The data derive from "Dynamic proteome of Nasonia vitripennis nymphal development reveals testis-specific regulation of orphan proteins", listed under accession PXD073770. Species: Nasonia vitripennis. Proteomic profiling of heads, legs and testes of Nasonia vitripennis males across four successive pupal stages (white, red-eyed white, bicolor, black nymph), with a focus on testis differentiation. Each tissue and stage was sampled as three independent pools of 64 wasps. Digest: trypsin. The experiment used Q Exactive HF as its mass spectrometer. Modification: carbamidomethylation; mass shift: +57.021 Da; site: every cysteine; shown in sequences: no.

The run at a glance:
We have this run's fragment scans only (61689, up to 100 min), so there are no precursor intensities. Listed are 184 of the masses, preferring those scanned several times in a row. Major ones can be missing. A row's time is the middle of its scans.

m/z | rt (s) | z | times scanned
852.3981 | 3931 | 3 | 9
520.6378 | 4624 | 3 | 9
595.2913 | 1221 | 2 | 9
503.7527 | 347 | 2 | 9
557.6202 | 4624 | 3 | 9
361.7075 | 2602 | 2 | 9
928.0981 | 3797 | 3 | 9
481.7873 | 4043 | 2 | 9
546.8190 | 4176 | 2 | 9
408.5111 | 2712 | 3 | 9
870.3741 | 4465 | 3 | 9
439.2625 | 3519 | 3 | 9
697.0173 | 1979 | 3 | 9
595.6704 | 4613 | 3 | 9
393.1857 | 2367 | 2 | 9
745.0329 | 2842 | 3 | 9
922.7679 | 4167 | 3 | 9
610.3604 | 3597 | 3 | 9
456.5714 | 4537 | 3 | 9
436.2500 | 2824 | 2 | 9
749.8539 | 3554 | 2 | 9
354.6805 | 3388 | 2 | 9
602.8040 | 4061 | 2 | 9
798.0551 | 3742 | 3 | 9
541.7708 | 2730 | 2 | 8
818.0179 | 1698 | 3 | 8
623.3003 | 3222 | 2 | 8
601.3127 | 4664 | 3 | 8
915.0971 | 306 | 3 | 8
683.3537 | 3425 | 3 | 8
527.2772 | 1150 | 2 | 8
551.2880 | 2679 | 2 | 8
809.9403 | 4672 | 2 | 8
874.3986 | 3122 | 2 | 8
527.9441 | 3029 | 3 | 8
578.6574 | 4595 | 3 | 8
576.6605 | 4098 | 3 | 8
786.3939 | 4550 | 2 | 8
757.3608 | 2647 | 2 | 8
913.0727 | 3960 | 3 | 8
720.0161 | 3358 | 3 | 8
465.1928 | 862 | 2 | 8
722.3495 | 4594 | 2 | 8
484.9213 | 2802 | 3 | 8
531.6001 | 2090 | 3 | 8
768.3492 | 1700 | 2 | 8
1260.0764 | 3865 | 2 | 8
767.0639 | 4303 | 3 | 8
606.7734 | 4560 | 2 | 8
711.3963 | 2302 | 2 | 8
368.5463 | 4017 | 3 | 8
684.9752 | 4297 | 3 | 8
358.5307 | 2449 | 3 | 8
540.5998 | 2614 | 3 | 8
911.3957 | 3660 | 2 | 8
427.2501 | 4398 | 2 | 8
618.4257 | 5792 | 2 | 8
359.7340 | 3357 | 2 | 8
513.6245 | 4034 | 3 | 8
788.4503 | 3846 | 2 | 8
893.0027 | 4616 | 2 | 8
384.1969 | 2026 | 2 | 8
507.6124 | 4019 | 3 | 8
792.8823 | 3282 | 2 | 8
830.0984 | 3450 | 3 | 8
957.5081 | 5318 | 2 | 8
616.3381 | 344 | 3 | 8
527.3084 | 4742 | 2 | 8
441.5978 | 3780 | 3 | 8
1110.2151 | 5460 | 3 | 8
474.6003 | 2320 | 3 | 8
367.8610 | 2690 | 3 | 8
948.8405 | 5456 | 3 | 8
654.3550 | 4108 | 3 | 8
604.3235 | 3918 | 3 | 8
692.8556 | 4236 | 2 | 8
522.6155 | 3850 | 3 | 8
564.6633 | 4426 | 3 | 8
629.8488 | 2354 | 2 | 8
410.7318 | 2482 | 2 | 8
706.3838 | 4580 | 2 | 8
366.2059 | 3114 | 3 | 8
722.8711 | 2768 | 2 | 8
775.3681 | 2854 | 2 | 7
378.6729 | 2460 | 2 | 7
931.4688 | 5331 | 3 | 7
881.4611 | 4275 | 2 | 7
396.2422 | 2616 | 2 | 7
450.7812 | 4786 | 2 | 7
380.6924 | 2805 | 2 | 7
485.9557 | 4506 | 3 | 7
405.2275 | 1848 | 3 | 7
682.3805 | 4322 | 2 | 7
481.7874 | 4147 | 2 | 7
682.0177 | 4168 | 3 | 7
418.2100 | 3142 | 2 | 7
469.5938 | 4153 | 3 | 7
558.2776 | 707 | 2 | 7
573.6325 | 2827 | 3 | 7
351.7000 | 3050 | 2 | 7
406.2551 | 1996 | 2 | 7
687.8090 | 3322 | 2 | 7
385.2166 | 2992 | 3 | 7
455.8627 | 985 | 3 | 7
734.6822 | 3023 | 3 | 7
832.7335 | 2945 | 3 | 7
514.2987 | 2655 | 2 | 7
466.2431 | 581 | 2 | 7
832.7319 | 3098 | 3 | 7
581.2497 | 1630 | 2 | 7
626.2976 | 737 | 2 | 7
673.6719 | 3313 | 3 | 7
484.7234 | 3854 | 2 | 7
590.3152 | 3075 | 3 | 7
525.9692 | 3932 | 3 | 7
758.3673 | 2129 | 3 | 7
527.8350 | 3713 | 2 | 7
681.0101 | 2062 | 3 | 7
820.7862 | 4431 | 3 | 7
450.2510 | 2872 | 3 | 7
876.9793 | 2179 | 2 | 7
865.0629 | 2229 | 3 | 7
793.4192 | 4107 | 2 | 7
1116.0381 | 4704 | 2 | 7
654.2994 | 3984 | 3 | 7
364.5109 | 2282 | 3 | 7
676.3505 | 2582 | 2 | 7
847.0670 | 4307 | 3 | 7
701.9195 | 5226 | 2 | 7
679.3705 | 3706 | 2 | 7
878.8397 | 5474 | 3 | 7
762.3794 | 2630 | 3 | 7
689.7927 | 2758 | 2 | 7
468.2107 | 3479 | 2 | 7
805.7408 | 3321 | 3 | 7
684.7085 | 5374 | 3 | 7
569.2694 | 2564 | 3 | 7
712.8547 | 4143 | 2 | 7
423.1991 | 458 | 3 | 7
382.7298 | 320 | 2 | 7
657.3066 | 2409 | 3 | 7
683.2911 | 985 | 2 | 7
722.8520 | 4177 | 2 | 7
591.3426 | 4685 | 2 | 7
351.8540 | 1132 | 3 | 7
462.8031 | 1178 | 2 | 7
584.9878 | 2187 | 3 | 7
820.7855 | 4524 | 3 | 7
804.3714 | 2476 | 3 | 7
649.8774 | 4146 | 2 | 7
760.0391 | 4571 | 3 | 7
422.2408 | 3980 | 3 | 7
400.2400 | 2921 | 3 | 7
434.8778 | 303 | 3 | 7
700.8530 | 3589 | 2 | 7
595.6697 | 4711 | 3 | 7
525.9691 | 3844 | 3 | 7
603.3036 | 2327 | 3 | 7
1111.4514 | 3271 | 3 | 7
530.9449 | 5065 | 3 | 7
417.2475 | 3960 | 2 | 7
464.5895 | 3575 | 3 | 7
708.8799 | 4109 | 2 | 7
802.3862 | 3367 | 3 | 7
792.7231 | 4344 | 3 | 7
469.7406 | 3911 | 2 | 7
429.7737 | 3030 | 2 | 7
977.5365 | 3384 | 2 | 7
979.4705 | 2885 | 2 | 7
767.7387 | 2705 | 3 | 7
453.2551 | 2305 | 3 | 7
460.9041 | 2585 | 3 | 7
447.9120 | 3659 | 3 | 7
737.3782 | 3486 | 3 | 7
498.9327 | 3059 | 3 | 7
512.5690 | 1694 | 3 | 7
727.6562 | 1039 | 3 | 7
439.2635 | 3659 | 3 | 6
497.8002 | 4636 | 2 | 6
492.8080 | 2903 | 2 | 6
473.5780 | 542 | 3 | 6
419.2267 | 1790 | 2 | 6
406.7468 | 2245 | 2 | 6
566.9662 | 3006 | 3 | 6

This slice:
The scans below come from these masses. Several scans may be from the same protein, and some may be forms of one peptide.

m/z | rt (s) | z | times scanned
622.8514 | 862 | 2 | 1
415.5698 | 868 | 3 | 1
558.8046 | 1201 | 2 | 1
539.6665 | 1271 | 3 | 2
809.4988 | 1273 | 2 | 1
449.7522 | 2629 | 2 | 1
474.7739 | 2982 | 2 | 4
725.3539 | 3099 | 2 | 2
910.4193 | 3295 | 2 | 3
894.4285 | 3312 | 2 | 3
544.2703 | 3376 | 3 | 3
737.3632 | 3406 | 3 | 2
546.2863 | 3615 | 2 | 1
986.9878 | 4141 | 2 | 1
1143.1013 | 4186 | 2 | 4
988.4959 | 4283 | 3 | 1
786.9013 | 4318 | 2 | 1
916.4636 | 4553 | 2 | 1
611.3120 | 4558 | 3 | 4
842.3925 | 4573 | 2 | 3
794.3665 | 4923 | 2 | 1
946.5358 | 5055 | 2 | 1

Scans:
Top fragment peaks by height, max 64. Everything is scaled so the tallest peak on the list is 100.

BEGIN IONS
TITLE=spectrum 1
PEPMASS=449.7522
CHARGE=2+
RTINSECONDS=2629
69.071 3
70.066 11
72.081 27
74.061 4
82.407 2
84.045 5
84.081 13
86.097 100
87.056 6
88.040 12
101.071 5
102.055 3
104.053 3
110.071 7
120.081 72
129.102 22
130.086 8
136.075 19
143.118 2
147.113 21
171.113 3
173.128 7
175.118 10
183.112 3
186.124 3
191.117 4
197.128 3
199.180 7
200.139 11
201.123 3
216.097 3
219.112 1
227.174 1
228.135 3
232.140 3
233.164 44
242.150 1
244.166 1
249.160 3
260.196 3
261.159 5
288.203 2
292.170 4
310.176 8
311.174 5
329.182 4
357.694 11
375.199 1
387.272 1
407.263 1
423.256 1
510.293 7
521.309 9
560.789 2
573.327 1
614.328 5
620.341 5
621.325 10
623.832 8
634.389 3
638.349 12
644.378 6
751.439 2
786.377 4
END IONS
Labelled peaks: 86.097 imm. L/I, 120.081 imm. F, 233.164 a2, 129.102 y1-H2O, 147.113 y1, 136.075 imm. Y, 84.081 imm. K-NH3, 638.349 y5, 621.325 y5-NH3, 310.176 y2, 130.086 y1-NH3, 173.128 int(SL-CO), 510.293 y4, 620.341 y5-H2O, 261.159 b2, 84.045 imm. Q-NH3, 101.071 imm. Q, 329.182 int(IQS), 216.097 int(QS), 201.123 int(SL), 183.112 int(SL-H2O), 751.439 y6, 242.150 int(IQ), 423.256 y3
Shortlist:
- FIQSLYK (probable)
From: ATP-citrate synthase (100119651, A0A7M7H182)

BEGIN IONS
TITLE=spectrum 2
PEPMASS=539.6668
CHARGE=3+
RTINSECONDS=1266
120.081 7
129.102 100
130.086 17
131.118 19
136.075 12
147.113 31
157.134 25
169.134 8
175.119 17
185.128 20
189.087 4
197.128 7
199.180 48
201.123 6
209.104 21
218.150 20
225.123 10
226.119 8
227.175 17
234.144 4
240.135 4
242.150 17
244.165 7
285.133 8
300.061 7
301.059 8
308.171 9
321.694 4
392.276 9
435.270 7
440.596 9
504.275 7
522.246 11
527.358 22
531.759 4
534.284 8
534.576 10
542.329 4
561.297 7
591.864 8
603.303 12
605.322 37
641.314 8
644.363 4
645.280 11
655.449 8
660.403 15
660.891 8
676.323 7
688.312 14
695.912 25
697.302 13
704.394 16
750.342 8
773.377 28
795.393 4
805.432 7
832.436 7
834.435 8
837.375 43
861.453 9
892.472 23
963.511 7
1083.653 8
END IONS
Labelled peaks: 129.102 y1-H2O, 199.180 a2, 147.113 y1, 695.912 y13²⁺, 527.358 y5, 218.150 y2, 130.086 y1-NH3, 227.175 b2, 392.276 y7²⁺, 308.171 int(AHV), 440.596 y12³⁺, 591.864 y11²⁺, 1083.653 y10, 655.449 y6, 435.270 b4, 201.123 y2-NH3, 542.329 y10²⁺
Shortlist:
- LLAHVANDKKPVIAK (secure)
From: ATP-citrate synthase (100119651, A0A7M7H182)
Looks chimeric with: LASTVAGSGVSK, 2+, precursor 538.80. Ions: 185.128 b2, 234.144 y2, 605.322 y7, 704.394 y8, 892.472 y10, 963.511 y11

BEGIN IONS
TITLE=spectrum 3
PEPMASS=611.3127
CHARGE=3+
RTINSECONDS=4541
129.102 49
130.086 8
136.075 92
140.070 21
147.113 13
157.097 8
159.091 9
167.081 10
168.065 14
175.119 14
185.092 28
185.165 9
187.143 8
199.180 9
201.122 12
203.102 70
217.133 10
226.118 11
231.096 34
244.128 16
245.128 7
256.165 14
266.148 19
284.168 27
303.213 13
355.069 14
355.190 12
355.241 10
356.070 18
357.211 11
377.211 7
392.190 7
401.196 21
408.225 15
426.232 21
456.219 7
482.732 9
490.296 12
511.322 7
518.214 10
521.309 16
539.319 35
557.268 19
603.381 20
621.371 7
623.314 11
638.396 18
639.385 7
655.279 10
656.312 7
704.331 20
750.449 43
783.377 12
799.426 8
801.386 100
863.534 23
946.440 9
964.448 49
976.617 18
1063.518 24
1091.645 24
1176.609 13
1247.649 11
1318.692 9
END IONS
Labelled peaks: 801.386 y7, 136.075 imm. Y, 203.102 a2, 129.102 y1-H2O, 964.448 y8, 539.319 int(PSVAAL), 231.096 b2, 185.092 int(PS), 284.168 y2, 1063.518 y9, 426.232 int(PSVAA), 401.196 y7²⁺, 704.331 y6, 557.268 y5, 256.165 int(AAL), 1176.609 y10, 147.113 y1, 783.377 y7-H2O, 1247.649 y11, 655.279 int(PFTGDH), 217.133 int(PF-CO), 167.081 int(PS-H2O), 1318.692 y12, 482.732 y8²⁺, 946.440 y8-H2O, 130.086 y1-NH3, 157.097 int(PS-CO), 656.312 b7, 392.190 y7-H2O²⁺, 456.219 y4, 245.128 int(PF)
Shortlist:
- TEPSVAALVYPFTGDHK (secure)
From: ATP-citrate synthase (100119651, A0A7M7H182)

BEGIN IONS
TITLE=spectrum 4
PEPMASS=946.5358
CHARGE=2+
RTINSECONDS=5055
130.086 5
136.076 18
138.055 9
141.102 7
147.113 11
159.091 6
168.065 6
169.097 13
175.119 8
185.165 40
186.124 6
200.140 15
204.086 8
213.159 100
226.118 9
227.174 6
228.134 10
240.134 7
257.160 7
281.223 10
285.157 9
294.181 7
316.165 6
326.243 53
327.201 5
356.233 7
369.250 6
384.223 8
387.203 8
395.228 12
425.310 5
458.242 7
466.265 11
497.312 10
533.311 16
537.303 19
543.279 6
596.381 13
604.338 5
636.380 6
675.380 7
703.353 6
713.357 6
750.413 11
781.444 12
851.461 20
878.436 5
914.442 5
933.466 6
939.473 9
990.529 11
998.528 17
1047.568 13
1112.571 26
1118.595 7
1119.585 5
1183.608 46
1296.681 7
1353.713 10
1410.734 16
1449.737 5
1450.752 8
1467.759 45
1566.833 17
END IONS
Labelled peaks: 213.159 b2, 326.243 b3, 1183.608 y11, 1467.759 y15, 185.165 a2, 1112.571 y10, 851.461 y8, 537.303 y5, 998.528 y9, 1566.833 y16, 1410.734 y14, 596.381 b7, 395.228 y3, 750.413 y7, 466.265 y4, 147.113 y1, 1353.713 y13, 228.134 int(GGI), 285.157 int(NVA), 1450.752 y15-H2O isotope, 294.181 y2, 227.174 int(LI), 327.201 int(IVGG), 1449.737 y15-H2O, 425.310 b4, 130.086 y1-NH3
Shortlist:
- VLIVGGGIANFTNVAATFK (secure)
From: ATP-citrate synthase (100119651, A0A7M7H182)

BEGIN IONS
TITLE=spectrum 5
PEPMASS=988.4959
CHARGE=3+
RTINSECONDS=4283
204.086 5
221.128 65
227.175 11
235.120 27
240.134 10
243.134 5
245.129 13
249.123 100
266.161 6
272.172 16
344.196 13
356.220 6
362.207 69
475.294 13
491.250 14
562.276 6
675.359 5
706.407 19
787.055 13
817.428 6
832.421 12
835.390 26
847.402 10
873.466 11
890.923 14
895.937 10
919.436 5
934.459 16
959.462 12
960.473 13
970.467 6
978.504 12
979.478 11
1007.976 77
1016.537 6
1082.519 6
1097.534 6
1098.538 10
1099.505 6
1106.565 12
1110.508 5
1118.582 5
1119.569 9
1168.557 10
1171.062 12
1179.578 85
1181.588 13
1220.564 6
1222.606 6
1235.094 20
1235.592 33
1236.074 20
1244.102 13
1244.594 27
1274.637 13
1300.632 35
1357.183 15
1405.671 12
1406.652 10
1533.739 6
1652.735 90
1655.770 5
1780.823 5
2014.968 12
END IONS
Labelled peaks: 249.123 b2, 1652.735 y13, 1179.578 y19²⁺, 1007.976 y16²⁺, 362.207 b3, 221.128 a2, 1300.632 y21²⁺, 1235.592 y20-NH3²⁺, 1244.594 y20²⁺ isotope, 235.120 int(PH), 835.390 y6, 1235.094 y20-H2O²⁺, 706.407 int(PFVPHK), 934.459 y7, 1357.183 y22²⁺, 890.923 y14²⁺, 245.129 int(PF), 344.196 b3-H2O, 475.294 b4, 1244.102 y20²⁺, 959.462 y15²⁺, 1171.062 y19-NH3²⁺, 2014.968 y16, 227.175 int(II), 1168.557 y9, 1098.538 y8 isotope, 356.220 int(IIE), 1097.534 y8, 266.161 int(HK), 562.276 y4, 243.134 int(IE), 1780.823 y14, 675.359 y5
Shortlist:
- TFIIEPFVPHKPEEEAYVCIYSHR selected as M+2 (secure)
From: ATP-citrate synthase (100119651, A0A7M7H182)

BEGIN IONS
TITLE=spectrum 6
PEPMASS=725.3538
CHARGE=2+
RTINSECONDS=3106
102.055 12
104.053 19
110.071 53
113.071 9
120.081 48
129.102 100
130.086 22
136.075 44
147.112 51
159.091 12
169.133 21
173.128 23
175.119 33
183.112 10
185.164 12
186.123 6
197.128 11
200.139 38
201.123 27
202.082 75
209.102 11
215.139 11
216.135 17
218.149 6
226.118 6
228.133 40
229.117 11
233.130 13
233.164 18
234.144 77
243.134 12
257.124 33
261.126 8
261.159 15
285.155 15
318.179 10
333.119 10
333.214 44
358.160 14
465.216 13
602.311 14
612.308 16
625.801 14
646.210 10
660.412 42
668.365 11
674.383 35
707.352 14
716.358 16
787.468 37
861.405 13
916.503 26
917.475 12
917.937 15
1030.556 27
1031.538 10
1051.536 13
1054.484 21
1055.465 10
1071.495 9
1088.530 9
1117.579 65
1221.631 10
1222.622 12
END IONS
Labelled peaks: 129.102 y1-H2O, 234.144 y2, 202.082 b3, 1117.579 y10, 147.112 y1, 333.214 y3, 787.468 y7, 674.383 y6, 1030.556 y9, 916.503 y8, 130.086 y1-NH3, 104.053 imm. M, 216.135 y2-H2O, 716.358 precursor-H2O²⁺, 102.055 imm. E, 646.210 b7-NH3, 333.119 b4
Shortlist:
- SGGMSNELNNIVSK (secure)
From: ATP-citrate synthase (100119651, A0A7M7H182)

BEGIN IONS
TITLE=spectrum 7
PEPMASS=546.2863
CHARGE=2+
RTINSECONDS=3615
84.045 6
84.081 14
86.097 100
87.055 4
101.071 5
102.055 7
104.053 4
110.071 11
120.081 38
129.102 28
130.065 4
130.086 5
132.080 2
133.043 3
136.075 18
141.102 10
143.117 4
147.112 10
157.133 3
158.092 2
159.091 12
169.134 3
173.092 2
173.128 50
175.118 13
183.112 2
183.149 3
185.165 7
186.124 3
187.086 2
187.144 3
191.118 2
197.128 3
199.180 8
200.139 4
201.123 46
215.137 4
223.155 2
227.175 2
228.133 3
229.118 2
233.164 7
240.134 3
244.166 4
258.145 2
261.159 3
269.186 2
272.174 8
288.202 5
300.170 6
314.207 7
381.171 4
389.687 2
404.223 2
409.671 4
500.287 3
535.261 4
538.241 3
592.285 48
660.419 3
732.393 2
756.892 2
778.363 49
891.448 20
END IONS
Labelled peaks: 86.097 imm. L/I, 173.128 a2, 778.363 y6, 592.285 y5, 201.123 b2, 891.448 y7, 175.118 y1, 159.091 imm. W, 272.174 int(IW-CO), 199.180 int(II-CO), 314.207 b3, 84.045 imm. Q-NH3, 300.170 int(IW), 101.071 imm. Q, 381.171 y6-NH3²⁺, 535.261 y4, 104.053 imm. M, 500.287 b4, 158.092 y1-NH3, 404.223 y3, 183.112 b2-H2O, 227.175 int(II), 389.687 y6²⁺
Shortlist:
- SIIWGMQTR (secure)
From: ATP-citrate synthase (100119651, A0A7M7H182)

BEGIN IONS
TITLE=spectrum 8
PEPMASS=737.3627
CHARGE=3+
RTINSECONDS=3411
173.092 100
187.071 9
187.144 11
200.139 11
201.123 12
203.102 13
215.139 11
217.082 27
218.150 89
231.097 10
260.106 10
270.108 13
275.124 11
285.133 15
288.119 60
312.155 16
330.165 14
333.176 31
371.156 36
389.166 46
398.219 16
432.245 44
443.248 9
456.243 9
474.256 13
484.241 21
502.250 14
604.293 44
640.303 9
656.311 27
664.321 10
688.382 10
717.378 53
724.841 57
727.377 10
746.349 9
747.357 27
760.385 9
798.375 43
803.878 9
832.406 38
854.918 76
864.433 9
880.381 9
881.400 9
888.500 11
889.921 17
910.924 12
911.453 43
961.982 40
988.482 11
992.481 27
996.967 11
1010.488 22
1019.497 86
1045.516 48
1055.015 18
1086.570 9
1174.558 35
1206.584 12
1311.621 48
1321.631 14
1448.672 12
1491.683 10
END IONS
Labelled peaks: 173.092 b2, 218.150 y2, 1019.497 y19²⁺, 854.918 y16²⁺, 288.119 b3, 724.841 y14²⁺, 717.378 y7, 1045.516 y11, 1311.621 y13, 389.166 b4, 432.245 y4, 604.293 y6, 911.453 y17²⁺, 798.375 y15²⁺, 961.982 y18²⁺, 832.406 y8, 371.156 b4-H2O, 1174.558 y12, 333.176 y3, 217.082 int(DT), 747.357 b14²⁺, 656.311 y13²⁺, 1010.488 y19-H2O²⁺, 484.241 b5-H2O, 1055.015 y20²⁺, 889.921 b17²⁺, 398.219 int(LFH), 312.155 int(DTI-H2O), 285.133 int(FH), 502.250 b5, 330.165 int(DTI), 474.256 a5, 270.108 b3-H2O, 1448.672 y14, 201.123 y2-NH3, 275.124 int(HH), 996.967 b19²⁺, 187.144 int(TI-CO), 200.139 y2-H2O, 215.139 int(TI), 443.248 int(DTIL), 640.303 b12²⁺, 187.071 int(AD)
Shortlist:
- TADTILFHHEGGVDIGDVDAK (secure)
From: ATP-citrate synthase (100119651, A0A7M7H182)

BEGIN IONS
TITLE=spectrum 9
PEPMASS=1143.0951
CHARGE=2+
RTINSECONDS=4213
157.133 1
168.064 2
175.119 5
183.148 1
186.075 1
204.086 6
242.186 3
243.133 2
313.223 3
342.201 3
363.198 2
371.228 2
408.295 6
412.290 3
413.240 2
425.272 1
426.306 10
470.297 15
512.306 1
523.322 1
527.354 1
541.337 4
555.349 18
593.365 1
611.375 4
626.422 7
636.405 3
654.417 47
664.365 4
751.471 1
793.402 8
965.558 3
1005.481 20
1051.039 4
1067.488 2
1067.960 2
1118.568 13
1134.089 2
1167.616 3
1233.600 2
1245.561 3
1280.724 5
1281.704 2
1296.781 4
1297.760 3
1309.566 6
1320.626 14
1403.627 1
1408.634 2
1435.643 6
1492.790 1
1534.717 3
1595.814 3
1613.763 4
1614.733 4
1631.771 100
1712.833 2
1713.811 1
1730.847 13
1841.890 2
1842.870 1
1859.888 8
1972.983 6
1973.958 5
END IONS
Labelled peaks: 1631.771 y15, 654.417 b6, 1005.481 y9, 555.349 b5, 470.297 int(KLEV), 1320.626 y12, 1118.568 y10, 1730.847 y16, 426.306 b4, 793.402 y7, 1859.888 y17, 626.422 a6, 1972.983 y18, 1435.643 y13, 408.295 b4-H2O, 175.119 y1, 1614.733 y15-NH3, 664.365 y6, 1051.039 y19²⁺, 1613.763 y15-H2O, 636.405 b6-H2O, 242.186 int(LK), 1167.616 b11, 342.201 int(LEV), 965.558 b9, 313.223 b3, 1534.717 y14, 1134.089 precursor-H2O²⁺, 363.198 y3, 371.228 int(KLE), 1712.833 y16-H2O, 243.133 int(LE), 1233.600 y11, 1841.890 y17-H2O, 157.133 a2, 751.471 b7, 527.354 a5, 1492.790 b14, 1842.870 y17-NH3, 1713.811 y16-NH3
Shortlist:
- ALKLEVPVDSDIPDESTITSR (secure)
From: ATP-citrate synthase (100119651, A0A7M7H182)

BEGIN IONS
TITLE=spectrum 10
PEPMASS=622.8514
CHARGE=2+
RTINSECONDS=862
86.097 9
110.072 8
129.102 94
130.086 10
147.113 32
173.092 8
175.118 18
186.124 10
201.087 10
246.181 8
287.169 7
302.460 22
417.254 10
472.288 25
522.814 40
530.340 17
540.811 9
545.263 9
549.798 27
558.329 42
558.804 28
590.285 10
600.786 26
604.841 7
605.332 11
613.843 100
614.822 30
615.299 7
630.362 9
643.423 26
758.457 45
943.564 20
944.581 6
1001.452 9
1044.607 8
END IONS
Labelled peaks: 613.843 precursor-H2O²⁺, 129.102 y1-H2O, 758.457 y6, 558.329 y10²⁺, 522.814 y9²⁺, 147.113 y1, 549.798 b10²⁺, 643.423 y5, 472.288 y8²⁺, 943.564 y8, 530.340 y4, 130.086 y1-NH3, 417.254 y3, 201.087 b2, 186.124 int(GK), 86.097 imm. L/I, 173.092 a2, 1044.607 y9, 287.169 int(TGK)
Shortlist:
- EATGKDLINRK (secure)
From: ATP-citrate synthase (100119651, A0A7M7H182)

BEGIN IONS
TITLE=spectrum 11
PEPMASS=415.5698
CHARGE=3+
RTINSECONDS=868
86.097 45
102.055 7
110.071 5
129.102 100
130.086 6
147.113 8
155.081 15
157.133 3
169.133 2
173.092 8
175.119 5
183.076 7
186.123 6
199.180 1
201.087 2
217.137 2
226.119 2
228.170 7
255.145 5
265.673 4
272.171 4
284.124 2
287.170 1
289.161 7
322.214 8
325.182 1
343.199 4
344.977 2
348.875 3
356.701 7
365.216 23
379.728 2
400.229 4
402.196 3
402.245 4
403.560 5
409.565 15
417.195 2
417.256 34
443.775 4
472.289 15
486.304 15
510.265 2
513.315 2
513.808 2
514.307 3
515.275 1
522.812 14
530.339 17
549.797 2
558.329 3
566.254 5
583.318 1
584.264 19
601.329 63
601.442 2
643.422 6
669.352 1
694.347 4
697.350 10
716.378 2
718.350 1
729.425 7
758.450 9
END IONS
The same neutral mass as scan 10, in a different charge state and at about the same time. Recurring here: that scan's y1, y3, y4, y5, y6, y8²⁺, y9²⁺ and y10²⁺.
Labelled peaks: 129.102 y1-H2O, 86.097 imm. L/I, 417.256 y3, 584.264 b6-H2O, 530.339 y4, 409.565 precursor-H2O³⁺, 472.289 y8²⁺, 522.812 y9²⁺, 697.350 b7-H2O, 758.450 y6, 173.092 a2, 322.214 y5²⁺, 147.113 y1, 102.055 a1, 183.076 b2-H2O, 186.123 int(GK), 643.422 y5, 130.086 y1-NH3, 443.775 y7²⁺, 400.229 y3-NH3, 265.673 y4²⁺, 348.875 y9³⁺, 558.329 y10²⁺, 402.196 int(TGKD), 201.087 b2, 284.124 b3-H2O, 549.797 b10²⁺, 513.808 y9-H2O²⁺, 379.728 y6²⁺, 513.315 y4-NH3, 287.170 int(TGK)
Shortlist:
- EATGKDLINRK (secure)
From: ATP-citrate synthase (100119651, A0A7M7H182)
Looks chimeric with: VKDTLPR, 2+, precursor 414.75. Ions: 175.119 y1, 228.170 b2, 272.171 y2, 343.199 b3, 486.304 y4, 601.329 y5, 729.425 y6

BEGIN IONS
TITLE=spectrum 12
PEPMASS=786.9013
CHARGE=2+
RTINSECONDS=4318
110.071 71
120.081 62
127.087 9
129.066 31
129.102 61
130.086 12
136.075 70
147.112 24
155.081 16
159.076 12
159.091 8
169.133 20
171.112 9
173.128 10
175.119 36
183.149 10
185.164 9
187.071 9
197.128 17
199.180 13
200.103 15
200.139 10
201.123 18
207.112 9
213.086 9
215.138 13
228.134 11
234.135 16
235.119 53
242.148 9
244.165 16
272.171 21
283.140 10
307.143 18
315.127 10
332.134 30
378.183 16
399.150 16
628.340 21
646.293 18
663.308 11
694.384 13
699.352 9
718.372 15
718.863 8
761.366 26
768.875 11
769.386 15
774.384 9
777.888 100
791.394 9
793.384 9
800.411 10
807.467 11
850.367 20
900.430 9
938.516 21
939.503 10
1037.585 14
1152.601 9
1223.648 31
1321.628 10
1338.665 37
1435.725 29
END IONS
Labelled peaks: 777.888 precursor-H2O²⁺, 110.071 imm. H, 120.081 imm. F, 235.119 b2, 1338.665 y12, 175.119 y1, 1223.648 y11, 332.134 b3-H2O, 1435.725 y13, 938.516 y8, 201.123 int(SL), 197.128 int(IT-H2O), 399.150 int(PDAD), 718.372 y13²⁺, 1037.585 y9, 694.384 y6, 215.138 int(IT), 159.076 int(AS), 807.467 y7, 173.128 int(SL-CO), 1321.628 y12-NH3, 1152.601 y10, 187.071 int(DA), 213.086 int(PD)
Shortlist:
- HPDADVMITFASLR (probable)
From: ATP-citrate synthase (100119651, A0A7M7H182)

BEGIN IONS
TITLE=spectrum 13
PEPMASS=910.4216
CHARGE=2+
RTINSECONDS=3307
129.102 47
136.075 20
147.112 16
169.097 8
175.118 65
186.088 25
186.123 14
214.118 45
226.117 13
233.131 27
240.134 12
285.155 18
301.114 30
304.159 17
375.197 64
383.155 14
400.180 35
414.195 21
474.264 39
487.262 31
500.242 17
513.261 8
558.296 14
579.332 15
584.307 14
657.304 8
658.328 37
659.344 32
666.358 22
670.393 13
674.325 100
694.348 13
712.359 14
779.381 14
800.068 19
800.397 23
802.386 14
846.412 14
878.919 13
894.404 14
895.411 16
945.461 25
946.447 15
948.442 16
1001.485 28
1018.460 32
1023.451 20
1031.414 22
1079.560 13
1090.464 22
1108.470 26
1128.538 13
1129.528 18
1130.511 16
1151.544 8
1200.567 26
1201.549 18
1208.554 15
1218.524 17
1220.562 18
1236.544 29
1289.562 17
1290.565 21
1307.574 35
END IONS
Labelled peaks: 674.325 y5-H2O, 175.118 y1, 375.197 y3, 214.118 b2, 474.264 y4, 1307.574 y10, 400.180 b4, 301.114 int(NAD), 1236.544 y9, 1108.470 y8, 186.088 int(NA), 1090.464 y8-H2O, 1290.565 y10-NH3, 414.195 int(NADL), 285.155 b3, 304.159 y2, 1218.524 y9-H2O, 1289.562 y10-H2O, 948.442 y7, 802.386 y6-H2O, 186.123 a2, 712.359 b7, 584.307 b6, 383.155 b4-NH3, 694.348 b7-H2O, 513.261 b5
Shortlist:
- VNADLAQCQQW[Dioxidation]VAER (probable)
From: ATP-citrate synthase (100119651, A0A7M7H182)

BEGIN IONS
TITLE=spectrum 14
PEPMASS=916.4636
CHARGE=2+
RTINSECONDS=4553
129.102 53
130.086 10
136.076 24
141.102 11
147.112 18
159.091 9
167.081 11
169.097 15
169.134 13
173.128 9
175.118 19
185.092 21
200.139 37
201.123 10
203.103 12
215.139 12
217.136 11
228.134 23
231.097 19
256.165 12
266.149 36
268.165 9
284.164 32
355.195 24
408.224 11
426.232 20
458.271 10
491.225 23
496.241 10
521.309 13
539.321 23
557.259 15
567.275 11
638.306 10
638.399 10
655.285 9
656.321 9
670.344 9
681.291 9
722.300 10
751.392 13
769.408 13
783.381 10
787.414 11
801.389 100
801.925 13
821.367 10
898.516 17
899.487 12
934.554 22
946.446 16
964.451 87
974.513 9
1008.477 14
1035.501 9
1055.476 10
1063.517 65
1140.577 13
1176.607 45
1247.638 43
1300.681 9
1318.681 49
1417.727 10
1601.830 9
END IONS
The same neutral mass as scan 3, in a different charge state and at about the same time. The peaks in common include scan 3's b7, y1, y7, y8, y9, y10, y11 and y12.
Labelled peaks: 801.389 y7, 964.451 y8, 1063.517 y9, 129.102 y1-H2O, 1318.681 y12, 1176.607 y10, 1247.638 y11, 136.076 imm. Y, 355.195 int(PSVA), 539.321 int(PSVAAL), 185.092 int(PS), 426.232 int(PSVAA), 231.097 b2, 147.112 y1, 946.446 y8-H2O, 751.392 b8-H2O, 769.408 b8, 203.103 a2, 256.165 int(AAL), 167.081 int(PS-H2O), 567.275 b6-H2O, 130.086 y1-NH3, 496.241 b5-H2O, 638.306 b7-H2O, 783.381 y7-H2O, 656.321 b7, 655.285 int(PFTGDH), 1601.830 y15
Shortlist:
- TEPSVAALVYPFTGDHK (secure)
From: ATP-citrate synthase (100119651, A0A7M7H182)

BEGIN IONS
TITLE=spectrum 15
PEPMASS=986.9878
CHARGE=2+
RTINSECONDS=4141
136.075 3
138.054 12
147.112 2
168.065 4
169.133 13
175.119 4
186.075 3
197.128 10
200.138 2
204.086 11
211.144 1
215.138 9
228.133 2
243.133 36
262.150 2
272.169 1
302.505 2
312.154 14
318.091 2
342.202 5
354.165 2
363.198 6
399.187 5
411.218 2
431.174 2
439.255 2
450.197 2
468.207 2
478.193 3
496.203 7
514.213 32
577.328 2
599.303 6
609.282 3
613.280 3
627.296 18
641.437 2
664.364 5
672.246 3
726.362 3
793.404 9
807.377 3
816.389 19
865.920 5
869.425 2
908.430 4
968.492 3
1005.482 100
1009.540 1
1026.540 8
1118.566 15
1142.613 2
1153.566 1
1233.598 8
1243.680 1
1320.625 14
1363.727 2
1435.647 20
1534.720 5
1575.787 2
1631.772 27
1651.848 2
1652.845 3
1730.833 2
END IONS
Compared with scan 9, this peptide measures about 312.21 Da lighter. Shared peaks include scan 9's y9, y10, y11, y12, y13, y14, y15 and y16. Shifted by that mass: that scan's b5 to 243.133 (b2 here), b6 to 342.202 (b3 here), b7 to 439.255 (b4 here).
Labelled peaks: 1005.482 y9, 243.133 b2, 514.213 int(PVDSD), 1631.772 y15, 1435.647 y13, 816.389 y15²⁺, 627.296 int(PVDSDI), 1118.566 y10, 312.154 int(PVD), 1320.625 y12, 169.133 int(VP-CO), 197.128 int(VP), 793.404 y7, 215.138 a2, 1233.598 y11, 363.198 y3, 865.920 y16²⁺, 664.364 y6, 342.202 b3, 1534.720 y14, 399.187 int(PVDS), 175.119 y1, 908.430 y8, 807.377 y15-H2O²⁺, 968.492 b9, 439.255 b4, 318.091 int(DSD), 262.150 y2, 431.174 int(DSDI), 577.328 y5, 1730.833 y16, 211.144 int(IP)
Shortlist:
- LEVPVDSDIPDESTITSR (secure)
From: ATP-citrate synthase (100119651, A0A7M7H182)

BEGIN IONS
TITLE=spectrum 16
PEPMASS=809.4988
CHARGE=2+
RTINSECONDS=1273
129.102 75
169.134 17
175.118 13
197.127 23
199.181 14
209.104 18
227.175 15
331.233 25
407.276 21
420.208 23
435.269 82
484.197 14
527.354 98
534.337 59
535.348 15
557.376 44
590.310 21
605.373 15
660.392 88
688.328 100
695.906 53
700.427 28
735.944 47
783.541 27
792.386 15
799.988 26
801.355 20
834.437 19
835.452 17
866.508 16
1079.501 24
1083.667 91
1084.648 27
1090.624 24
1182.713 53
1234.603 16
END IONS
Labelled peaks: 527.354 y5, 660.392 y12²⁺, 435.269 b4, 129.102 y1-H2O, 534.337 b5, 1182.713 y11, 695.906 y13²⁺, 735.944 b14²⁺, 700.427 b13²⁺, 783.541 y7, 799.988 precursor-H2O²⁺, 331.233 y3, 1090.624 b10, 197.127 int(PV), 407.276 a4, 834.437 b8, 209.104 int(AH), 169.134 int(PV-CO), 605.373 b6, 227.175 b2, 199.181 a2
Shortlist:
- LLAHVANDKKPVIAK selected as M+1 (secure)
From: ATP-citrate synthase (100119651, A0A7M7H182)

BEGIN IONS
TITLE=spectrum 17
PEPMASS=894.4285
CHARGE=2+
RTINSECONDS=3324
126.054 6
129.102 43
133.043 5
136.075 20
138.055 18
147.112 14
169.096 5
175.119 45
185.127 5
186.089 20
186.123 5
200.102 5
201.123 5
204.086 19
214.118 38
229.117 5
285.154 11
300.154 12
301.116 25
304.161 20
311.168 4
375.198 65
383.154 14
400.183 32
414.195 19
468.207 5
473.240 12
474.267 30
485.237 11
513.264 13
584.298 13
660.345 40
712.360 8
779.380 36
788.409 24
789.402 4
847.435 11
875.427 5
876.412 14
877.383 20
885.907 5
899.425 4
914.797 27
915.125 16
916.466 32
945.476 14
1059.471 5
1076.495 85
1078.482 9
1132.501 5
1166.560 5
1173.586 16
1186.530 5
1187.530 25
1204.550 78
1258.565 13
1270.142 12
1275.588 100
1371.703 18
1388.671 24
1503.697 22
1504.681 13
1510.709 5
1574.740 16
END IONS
Compared with scan 13, this peptide measures about 31.99 Da lighter. Shared peaks include that scan's b4, b5, b6, b7, y1, y2, y3 and y4. Moved by the same mass: that scan's y7 to 916.466, y8 to 1076.495, y9 to 1204.550, y10 to 1275.588.
Labelled peaks: 1275.588 y10, 1076.495 y8, 1204.550 y9, 375.198 y3, 175.119 y1, 660.345 y5, 214.118 b2, 916.466 y7, 400.183 b4, 474.267 y4, 1187.530 y9-NH3, 301.116 int(NAD), 788.409 y6, 1388.671 y11, 1503.697 y12, 304.161 y2, 186.089 int(NA), 414.195 int(NADL), 1574.740 y13, 383.154 b4-NH3, 513.264 b5, 584.298 b6, 1258.565 y10-NH3, 300.154 int(ADL), 285.154 b3, 712.360 b7, 229.117 int(DL), 885.907 precursor-NH3²⁺, 200.102 int(AQ), 1186.530 y9-H2O, 201.123 int(DL-CO), 133.043 imm. C(cam), 1059.471 y8-NH3, 185.127 int(LA), 186.123 a2
Shortlist:
- VNADLAQCQQWVAER (secure)
From: ATP-citrate synthase (100119651, A0A7M7H182)

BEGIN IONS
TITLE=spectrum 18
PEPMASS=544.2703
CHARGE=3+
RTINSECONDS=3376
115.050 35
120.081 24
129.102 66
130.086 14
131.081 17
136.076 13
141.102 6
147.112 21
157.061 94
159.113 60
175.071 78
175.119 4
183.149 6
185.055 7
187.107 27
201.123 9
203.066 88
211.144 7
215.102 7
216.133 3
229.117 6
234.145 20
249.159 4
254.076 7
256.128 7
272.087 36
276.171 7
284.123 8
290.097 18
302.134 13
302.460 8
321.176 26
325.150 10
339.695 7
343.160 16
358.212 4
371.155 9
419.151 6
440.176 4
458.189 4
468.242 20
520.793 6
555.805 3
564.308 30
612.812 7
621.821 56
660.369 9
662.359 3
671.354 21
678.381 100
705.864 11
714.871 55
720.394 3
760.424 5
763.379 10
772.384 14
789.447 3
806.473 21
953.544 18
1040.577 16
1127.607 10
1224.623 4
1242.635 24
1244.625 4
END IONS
Labelled peaks: 678.381 y6, 203.066 b2, 175.071 a2, 129.102 y1-H2O, 159.113 int(SV-CO), 621.821 y11²⁺, 714.871 y13²⁺, 272.087 b3-H2O, 564.308 y10²⁺, 187.107 int(SV), 321.176 y3, 120.081 imm. F, 1242.635 y11, 806.473 y7, 671.354 y12²⁺, 147.112 y1, 234.145 y2, 468.242 y4, 953.544 y8, 290.097 b3, 1040.577 y9, 772.384 y14²⁺, 130.086 y1-NH3, 302.134 int(DSV), 705.864 y13-H2O²⁺, 1127.607 y10, 763.379 y14-H2O²⁺, 660.369 y6-H2O, 371.155 b4-H2O, 284.123 int(DSV-H2O), 612.812 y11-H2O²⁺, 211.144 int(PL), 276.171 int(FK), 339.695 y6²⁺, 185.055 b2-H2O, 215.102 int(VD), 183.149 int(PL-CO), 520.793 y9²⁺, 358.212 int(PLF), 1224.623 y11-H2O, 216.133 y2-H2O, 789.447 y7-NH3
Shortlist:
- SDSVDSSFKPLFSSK (secure)
From: ATP-citrate synthase (100119651, A0A7M7H182)

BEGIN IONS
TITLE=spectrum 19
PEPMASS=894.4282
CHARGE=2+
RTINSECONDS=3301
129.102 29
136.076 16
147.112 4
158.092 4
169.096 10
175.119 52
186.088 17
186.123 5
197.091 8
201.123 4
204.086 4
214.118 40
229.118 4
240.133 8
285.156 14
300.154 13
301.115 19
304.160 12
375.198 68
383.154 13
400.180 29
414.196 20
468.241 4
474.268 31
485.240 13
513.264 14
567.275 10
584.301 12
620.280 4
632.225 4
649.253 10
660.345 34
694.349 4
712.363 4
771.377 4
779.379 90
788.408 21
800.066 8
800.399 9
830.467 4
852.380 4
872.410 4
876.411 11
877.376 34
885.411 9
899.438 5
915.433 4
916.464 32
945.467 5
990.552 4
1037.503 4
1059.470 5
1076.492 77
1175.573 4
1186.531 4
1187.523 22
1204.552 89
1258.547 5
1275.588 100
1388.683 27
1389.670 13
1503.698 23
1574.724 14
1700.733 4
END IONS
Same precursor as scan 17 and at about the same time. Recurring here: scan 17's y6, y7, y8, y9, y10, y11, y12 and y13.
Labelled peaks: 1275.588 y10, 1204.552 y9, 1076.492 y8, 375.198 y3, 175.119 y1, 214.118 b2, 660.345 y5, 916.464 y7, 474.268 y4, 400.180 b4, 1388.683 y11, 1503.698 y12, 1187.523 y9-NH3, 788.408 y6, 414.196 int(NADL), 301.115 int(NAD), 186.088 int(NA), 513.264 b5, 285.156 b3, 1574.724 y13, 300.154 int(ADL), 383.154 b4-NH3, 304.160 y2, 584.301 b6, 567.275 b6-NH3, 885.411 precursor-H2O²⁺, 197.091 b2-NH3, 1059.470 y8-NH3, 1258.547 y10-NH3, 899.438 y7-NH3, 186.123 a2, 694.349 b7-H2O, 229.118 int(DL), 712.363 b7, 158.092 y1-NH3, 771.377 y6-NH3, 1186.531 y9-H2O, 201.123 int(DL-CO)
Shortlist:
- VNADLAQCQQWVAER (secure)
From: ATP-citrate synthase (100119651, A0A7M7H182)

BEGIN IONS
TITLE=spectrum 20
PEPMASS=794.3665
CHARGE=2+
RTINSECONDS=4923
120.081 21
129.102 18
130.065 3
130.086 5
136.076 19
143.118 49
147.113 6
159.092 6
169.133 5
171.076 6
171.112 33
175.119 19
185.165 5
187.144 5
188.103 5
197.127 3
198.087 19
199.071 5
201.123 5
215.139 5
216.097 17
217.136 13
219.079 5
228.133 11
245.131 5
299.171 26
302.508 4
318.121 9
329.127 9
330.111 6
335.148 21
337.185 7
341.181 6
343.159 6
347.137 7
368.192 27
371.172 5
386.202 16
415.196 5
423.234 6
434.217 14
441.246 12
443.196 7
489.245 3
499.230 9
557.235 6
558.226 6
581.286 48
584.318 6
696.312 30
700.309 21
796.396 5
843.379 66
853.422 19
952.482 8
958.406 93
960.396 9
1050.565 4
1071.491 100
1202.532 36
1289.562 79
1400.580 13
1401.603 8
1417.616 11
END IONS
Labelled peaks: 1071.491 y8, 958.406 y7, 1289.562 y10, 843.379 y6, 143.118 a2, 581.286 y4, 1202.532 y9, 171.112 b2, 696.312 y5, 368.192 b4-H2O, 299.171 b3, 700.309 y11-H2O²⁺, 120.081 imm. F, 335.148 y2, 198.087 int(QS-H2O), 175.119 y1, 216.097 int(QS), 386.202 b4, 434.217 y3, 228.133 int(VQ), 1417.616 y11, 499.230 b5-H2O, 329.127 int(QSM-H2O), 318.121 y2-NH3, 347.137 int(QSM), 188.103 int(QS-CO), 219.079 int(SM)
Shortlist:
- AVQSMLDFDFVCR (secure)
From: ATP-citrate synthase (100119651, A0A7M7H182)
Looks chimeric with: MLENFVGPDVFYR, 2+, precursor 793.89. Ions: 245.131 b2, 584.318 y4, 796.396 y6, 853.422 y7, 952.482 y8

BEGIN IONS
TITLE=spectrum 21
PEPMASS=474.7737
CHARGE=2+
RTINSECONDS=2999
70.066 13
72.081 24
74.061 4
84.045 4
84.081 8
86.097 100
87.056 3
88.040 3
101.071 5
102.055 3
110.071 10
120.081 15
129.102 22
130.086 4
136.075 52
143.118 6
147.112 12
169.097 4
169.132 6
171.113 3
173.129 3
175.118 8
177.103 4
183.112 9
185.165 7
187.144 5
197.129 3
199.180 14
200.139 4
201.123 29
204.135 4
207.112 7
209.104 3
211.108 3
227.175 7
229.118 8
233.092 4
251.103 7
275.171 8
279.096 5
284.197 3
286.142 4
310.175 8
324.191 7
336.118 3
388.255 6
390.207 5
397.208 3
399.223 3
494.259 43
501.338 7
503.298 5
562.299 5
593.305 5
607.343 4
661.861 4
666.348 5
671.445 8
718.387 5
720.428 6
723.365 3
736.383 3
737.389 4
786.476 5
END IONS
Labelled peaks: 86.097 imm. L/I, 136.075 imm. Y, 494.259 y4, 201.123 a2, 72.081 imm. V, 129.102 y1-H2O, 199.180 int(LI-CO), 70.066 imm. P, 147.112 y1, 84.081 imm. K-NH3, 229.118 b2, 310.175 y2, 227.175 int(LI), 324.191 b3-H2O, 251.103 int(SY), 720.428 y6, 84.045 imm. E-H2O, 233.092 int(SY-H2O), 607.343 y5, 130.086 y1-NH3, 211.108 b2-H2O, 397.208 y3, 102.055 a1
Shortlist:
- EVLIPSYK (secure)
From: ATP-citrate synthase (100119651, A0A7M7H182)
Looks chimeric with: YDGIILAGK, 2+, precursor 475.27. Ions: 204.135 y2, 275.171 y3, 279.096 b2, 336.118 b3, 388.255 y4, 501.338 y5, 671.445 y7

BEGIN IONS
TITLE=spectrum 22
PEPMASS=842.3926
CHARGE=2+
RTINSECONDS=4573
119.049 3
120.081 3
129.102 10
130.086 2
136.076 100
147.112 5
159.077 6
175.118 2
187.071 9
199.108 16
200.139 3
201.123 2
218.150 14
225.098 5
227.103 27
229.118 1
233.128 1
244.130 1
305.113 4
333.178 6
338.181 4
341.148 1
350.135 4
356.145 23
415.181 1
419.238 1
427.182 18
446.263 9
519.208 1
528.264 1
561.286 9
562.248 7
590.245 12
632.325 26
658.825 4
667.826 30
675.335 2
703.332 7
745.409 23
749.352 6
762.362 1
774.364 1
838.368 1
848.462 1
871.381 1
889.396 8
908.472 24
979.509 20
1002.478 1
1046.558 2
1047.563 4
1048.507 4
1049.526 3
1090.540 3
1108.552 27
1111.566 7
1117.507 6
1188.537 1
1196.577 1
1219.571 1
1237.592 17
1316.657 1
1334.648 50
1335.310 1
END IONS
Labelled peaks: 136.076 imm. Y, 1334.648 y12, 667.826 y12²⁺, 1108.552 y10, 227.103 int(PE), 632.325 y6, 908.472 y8, 356.145 int(PEE), 745.409 y7, 979.509 y9, 427.182 int(PEEA), 1237.592 y11, 199.108 int(PE-CO), 218.150 y2, 590.245 int(PEEAY), 129.102 y1-H2O, 561.286 y5, 446.263 y4, 187.071 b2, 703.332 int(PEEAYI), 333.178 y3, 159.077 a2, 749.352 y13²⁺, 147.112 y1, 658.825 y12-H2O²⁺, 350.135 b3, 1090.540 y10-H2O, 200.139 y2-H2O, 201.123 y2-NH3, 130.086 y1-NH3, 415.181 int(ADLD), 519.208 int(YPEE), 229.118 int(DL)
Shortlist:
- DAYPEEAYIADLDAK (secure)
From: ATP-citrate synthase (100119651, A0A7M7H182)

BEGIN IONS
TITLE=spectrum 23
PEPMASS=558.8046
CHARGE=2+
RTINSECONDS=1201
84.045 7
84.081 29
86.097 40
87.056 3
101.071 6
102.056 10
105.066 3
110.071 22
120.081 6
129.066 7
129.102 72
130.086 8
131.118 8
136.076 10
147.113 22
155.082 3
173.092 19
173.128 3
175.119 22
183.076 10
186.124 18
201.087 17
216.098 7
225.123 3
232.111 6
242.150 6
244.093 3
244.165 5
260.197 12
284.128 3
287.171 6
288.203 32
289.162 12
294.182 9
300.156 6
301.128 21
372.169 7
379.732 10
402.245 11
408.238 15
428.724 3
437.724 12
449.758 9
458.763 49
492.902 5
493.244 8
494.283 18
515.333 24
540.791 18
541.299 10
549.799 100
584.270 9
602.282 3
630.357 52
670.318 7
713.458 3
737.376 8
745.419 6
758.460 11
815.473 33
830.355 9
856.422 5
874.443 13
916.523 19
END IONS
Against scan 11, the neutral mass is about 128.09 Da lighter. The peaks in common include that scan's b2. Moved by the same mass, divided by the ion's charge: scan 11's y3 to 289.162 (y2 here), y4 to 402.245 (y3 here), y5 to 515.333 (y4 here), y6 to 630.357 (y5 here), y7²⁺ to 379.732 (y6²⁺ here).
Labelled peaks: 549.799 precursor-H2O²⁺, 630.357 y5, 458.763 y8²⁺, 86.097 imm. L/I, 815.473 y7, 84.081 imm. K-NH3, 515.333 y4, 175.119 y1, 173.092 a2, 916.523 y8, 494.283 y9²⁺, 186.124 int(GK), 201.087 b2, 408.238 y7²⁺, 289.162 y2, 402.245 y3, 758.460 y6, 183.076 b2-H2O, 102.056 a1, 379.732 y6²⁺, 449.758 y8-H2O²⁺, 584.270 b6-H2O, 84.045 imm. E-H2O, 287.171 int(TGK), 284.128 b3-H2O, 602.282 b6, 87.056 imm. N
Shortlist:
- EATGKDLINR (secure)
From: ATP-citrate synthase (100119651, A0A7M7H182)

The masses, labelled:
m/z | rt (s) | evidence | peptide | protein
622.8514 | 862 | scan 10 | EATGKDLINRK | ATP-citrate synthase (A0A7M7H182)
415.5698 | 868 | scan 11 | EATGKDLINRK | ATP-citrate synthase (A0A7M7H182)
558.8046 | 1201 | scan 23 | EATGKDLINR | ATP-citrate synthase (A0A7M7H182)
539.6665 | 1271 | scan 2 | LLAHVANDKKPVIAK | ATP-citrate synthase (A0A7M7H182)
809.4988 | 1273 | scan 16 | LLAHVANDKKPVIAK selected as M+1 | ATP-citrate synthase (A0A7M7H182)
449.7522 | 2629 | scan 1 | FIQSLYK | ATP-citrate synthase (A0A7M7H182)
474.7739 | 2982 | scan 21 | EVLIPSYK | ATP-citrate synthase (A0A7M7H182)
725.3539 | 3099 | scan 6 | SGGMSNELNNIVSK | ATP-citrate synthase (A0A7M7H182)
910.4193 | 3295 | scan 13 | VNADLAQCQQW[Dioxidation]VAER | ATP-citrate synthase (A0A7M7H182)
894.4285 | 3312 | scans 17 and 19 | VNADLAQCQQWVAER | ATP-citrate synthase (A0A7M7H182)
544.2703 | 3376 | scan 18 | SDSVDSSFKPLFSSK | ATP-citrate synthase (A0A7M7H182)
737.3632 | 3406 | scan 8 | TADTILFHHEGGVDIGDVDAK | ATP-citrate synthase (A0A7M7H182)
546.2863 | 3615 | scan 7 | SIIWGMQTR | ATP-citrate synthase (A0A7M7H182)
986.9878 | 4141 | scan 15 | LEVPVDSDIPDESTITSR | ATP-citrate synthase (A0A7M7H182)
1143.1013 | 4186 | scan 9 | ALKLEVPVDSDIPDESTITSR | ATP-citrate synthase (A0A7M7H182)
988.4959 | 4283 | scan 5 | TFIIEPFVPHKPEEEAYVCIYSHR selected as M+2 | ATP-citrate synthase (A0A7M7H182)
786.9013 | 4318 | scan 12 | HPDADVMITFASLR | ATP-citrate synthase (A0A7M7H182)
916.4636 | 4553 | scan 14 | TEPSVAALVYPFTGDHK | ATP-citrate synthase (A0A7M7H182)
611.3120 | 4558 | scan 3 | TEPSVAALVYPFTGDHK | ATP-citrate synthase (A0A7M7H182)
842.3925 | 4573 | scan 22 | DAYPEEAYIADLDAK | ATP-citrate synthase (A0A7M7H182)
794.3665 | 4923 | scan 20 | AVQSMLDFDFVCR | ATP-citrate synthase (A0A7M7H182)
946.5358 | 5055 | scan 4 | VLIVGGGIANFTNVAATFK | ATP-citrate synthase (A0A7M7H182)

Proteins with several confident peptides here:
- Scans 1, 2, 3, 4, 5, 6, 7, 8, 9, 10, 11, 12, 13, 14, 15, 16, 17, 18, 19, 20, 21, 22 and 23: 18 peptides of ATP-citrate synthase (100119651, A0A7M7H182). These scans cover residues 8-18, 73-87, 103-190, 245-259, 337-355, 469-483, 486-507, 509-525, 534-541, 550-563 and 650-663 of its 1087 residues.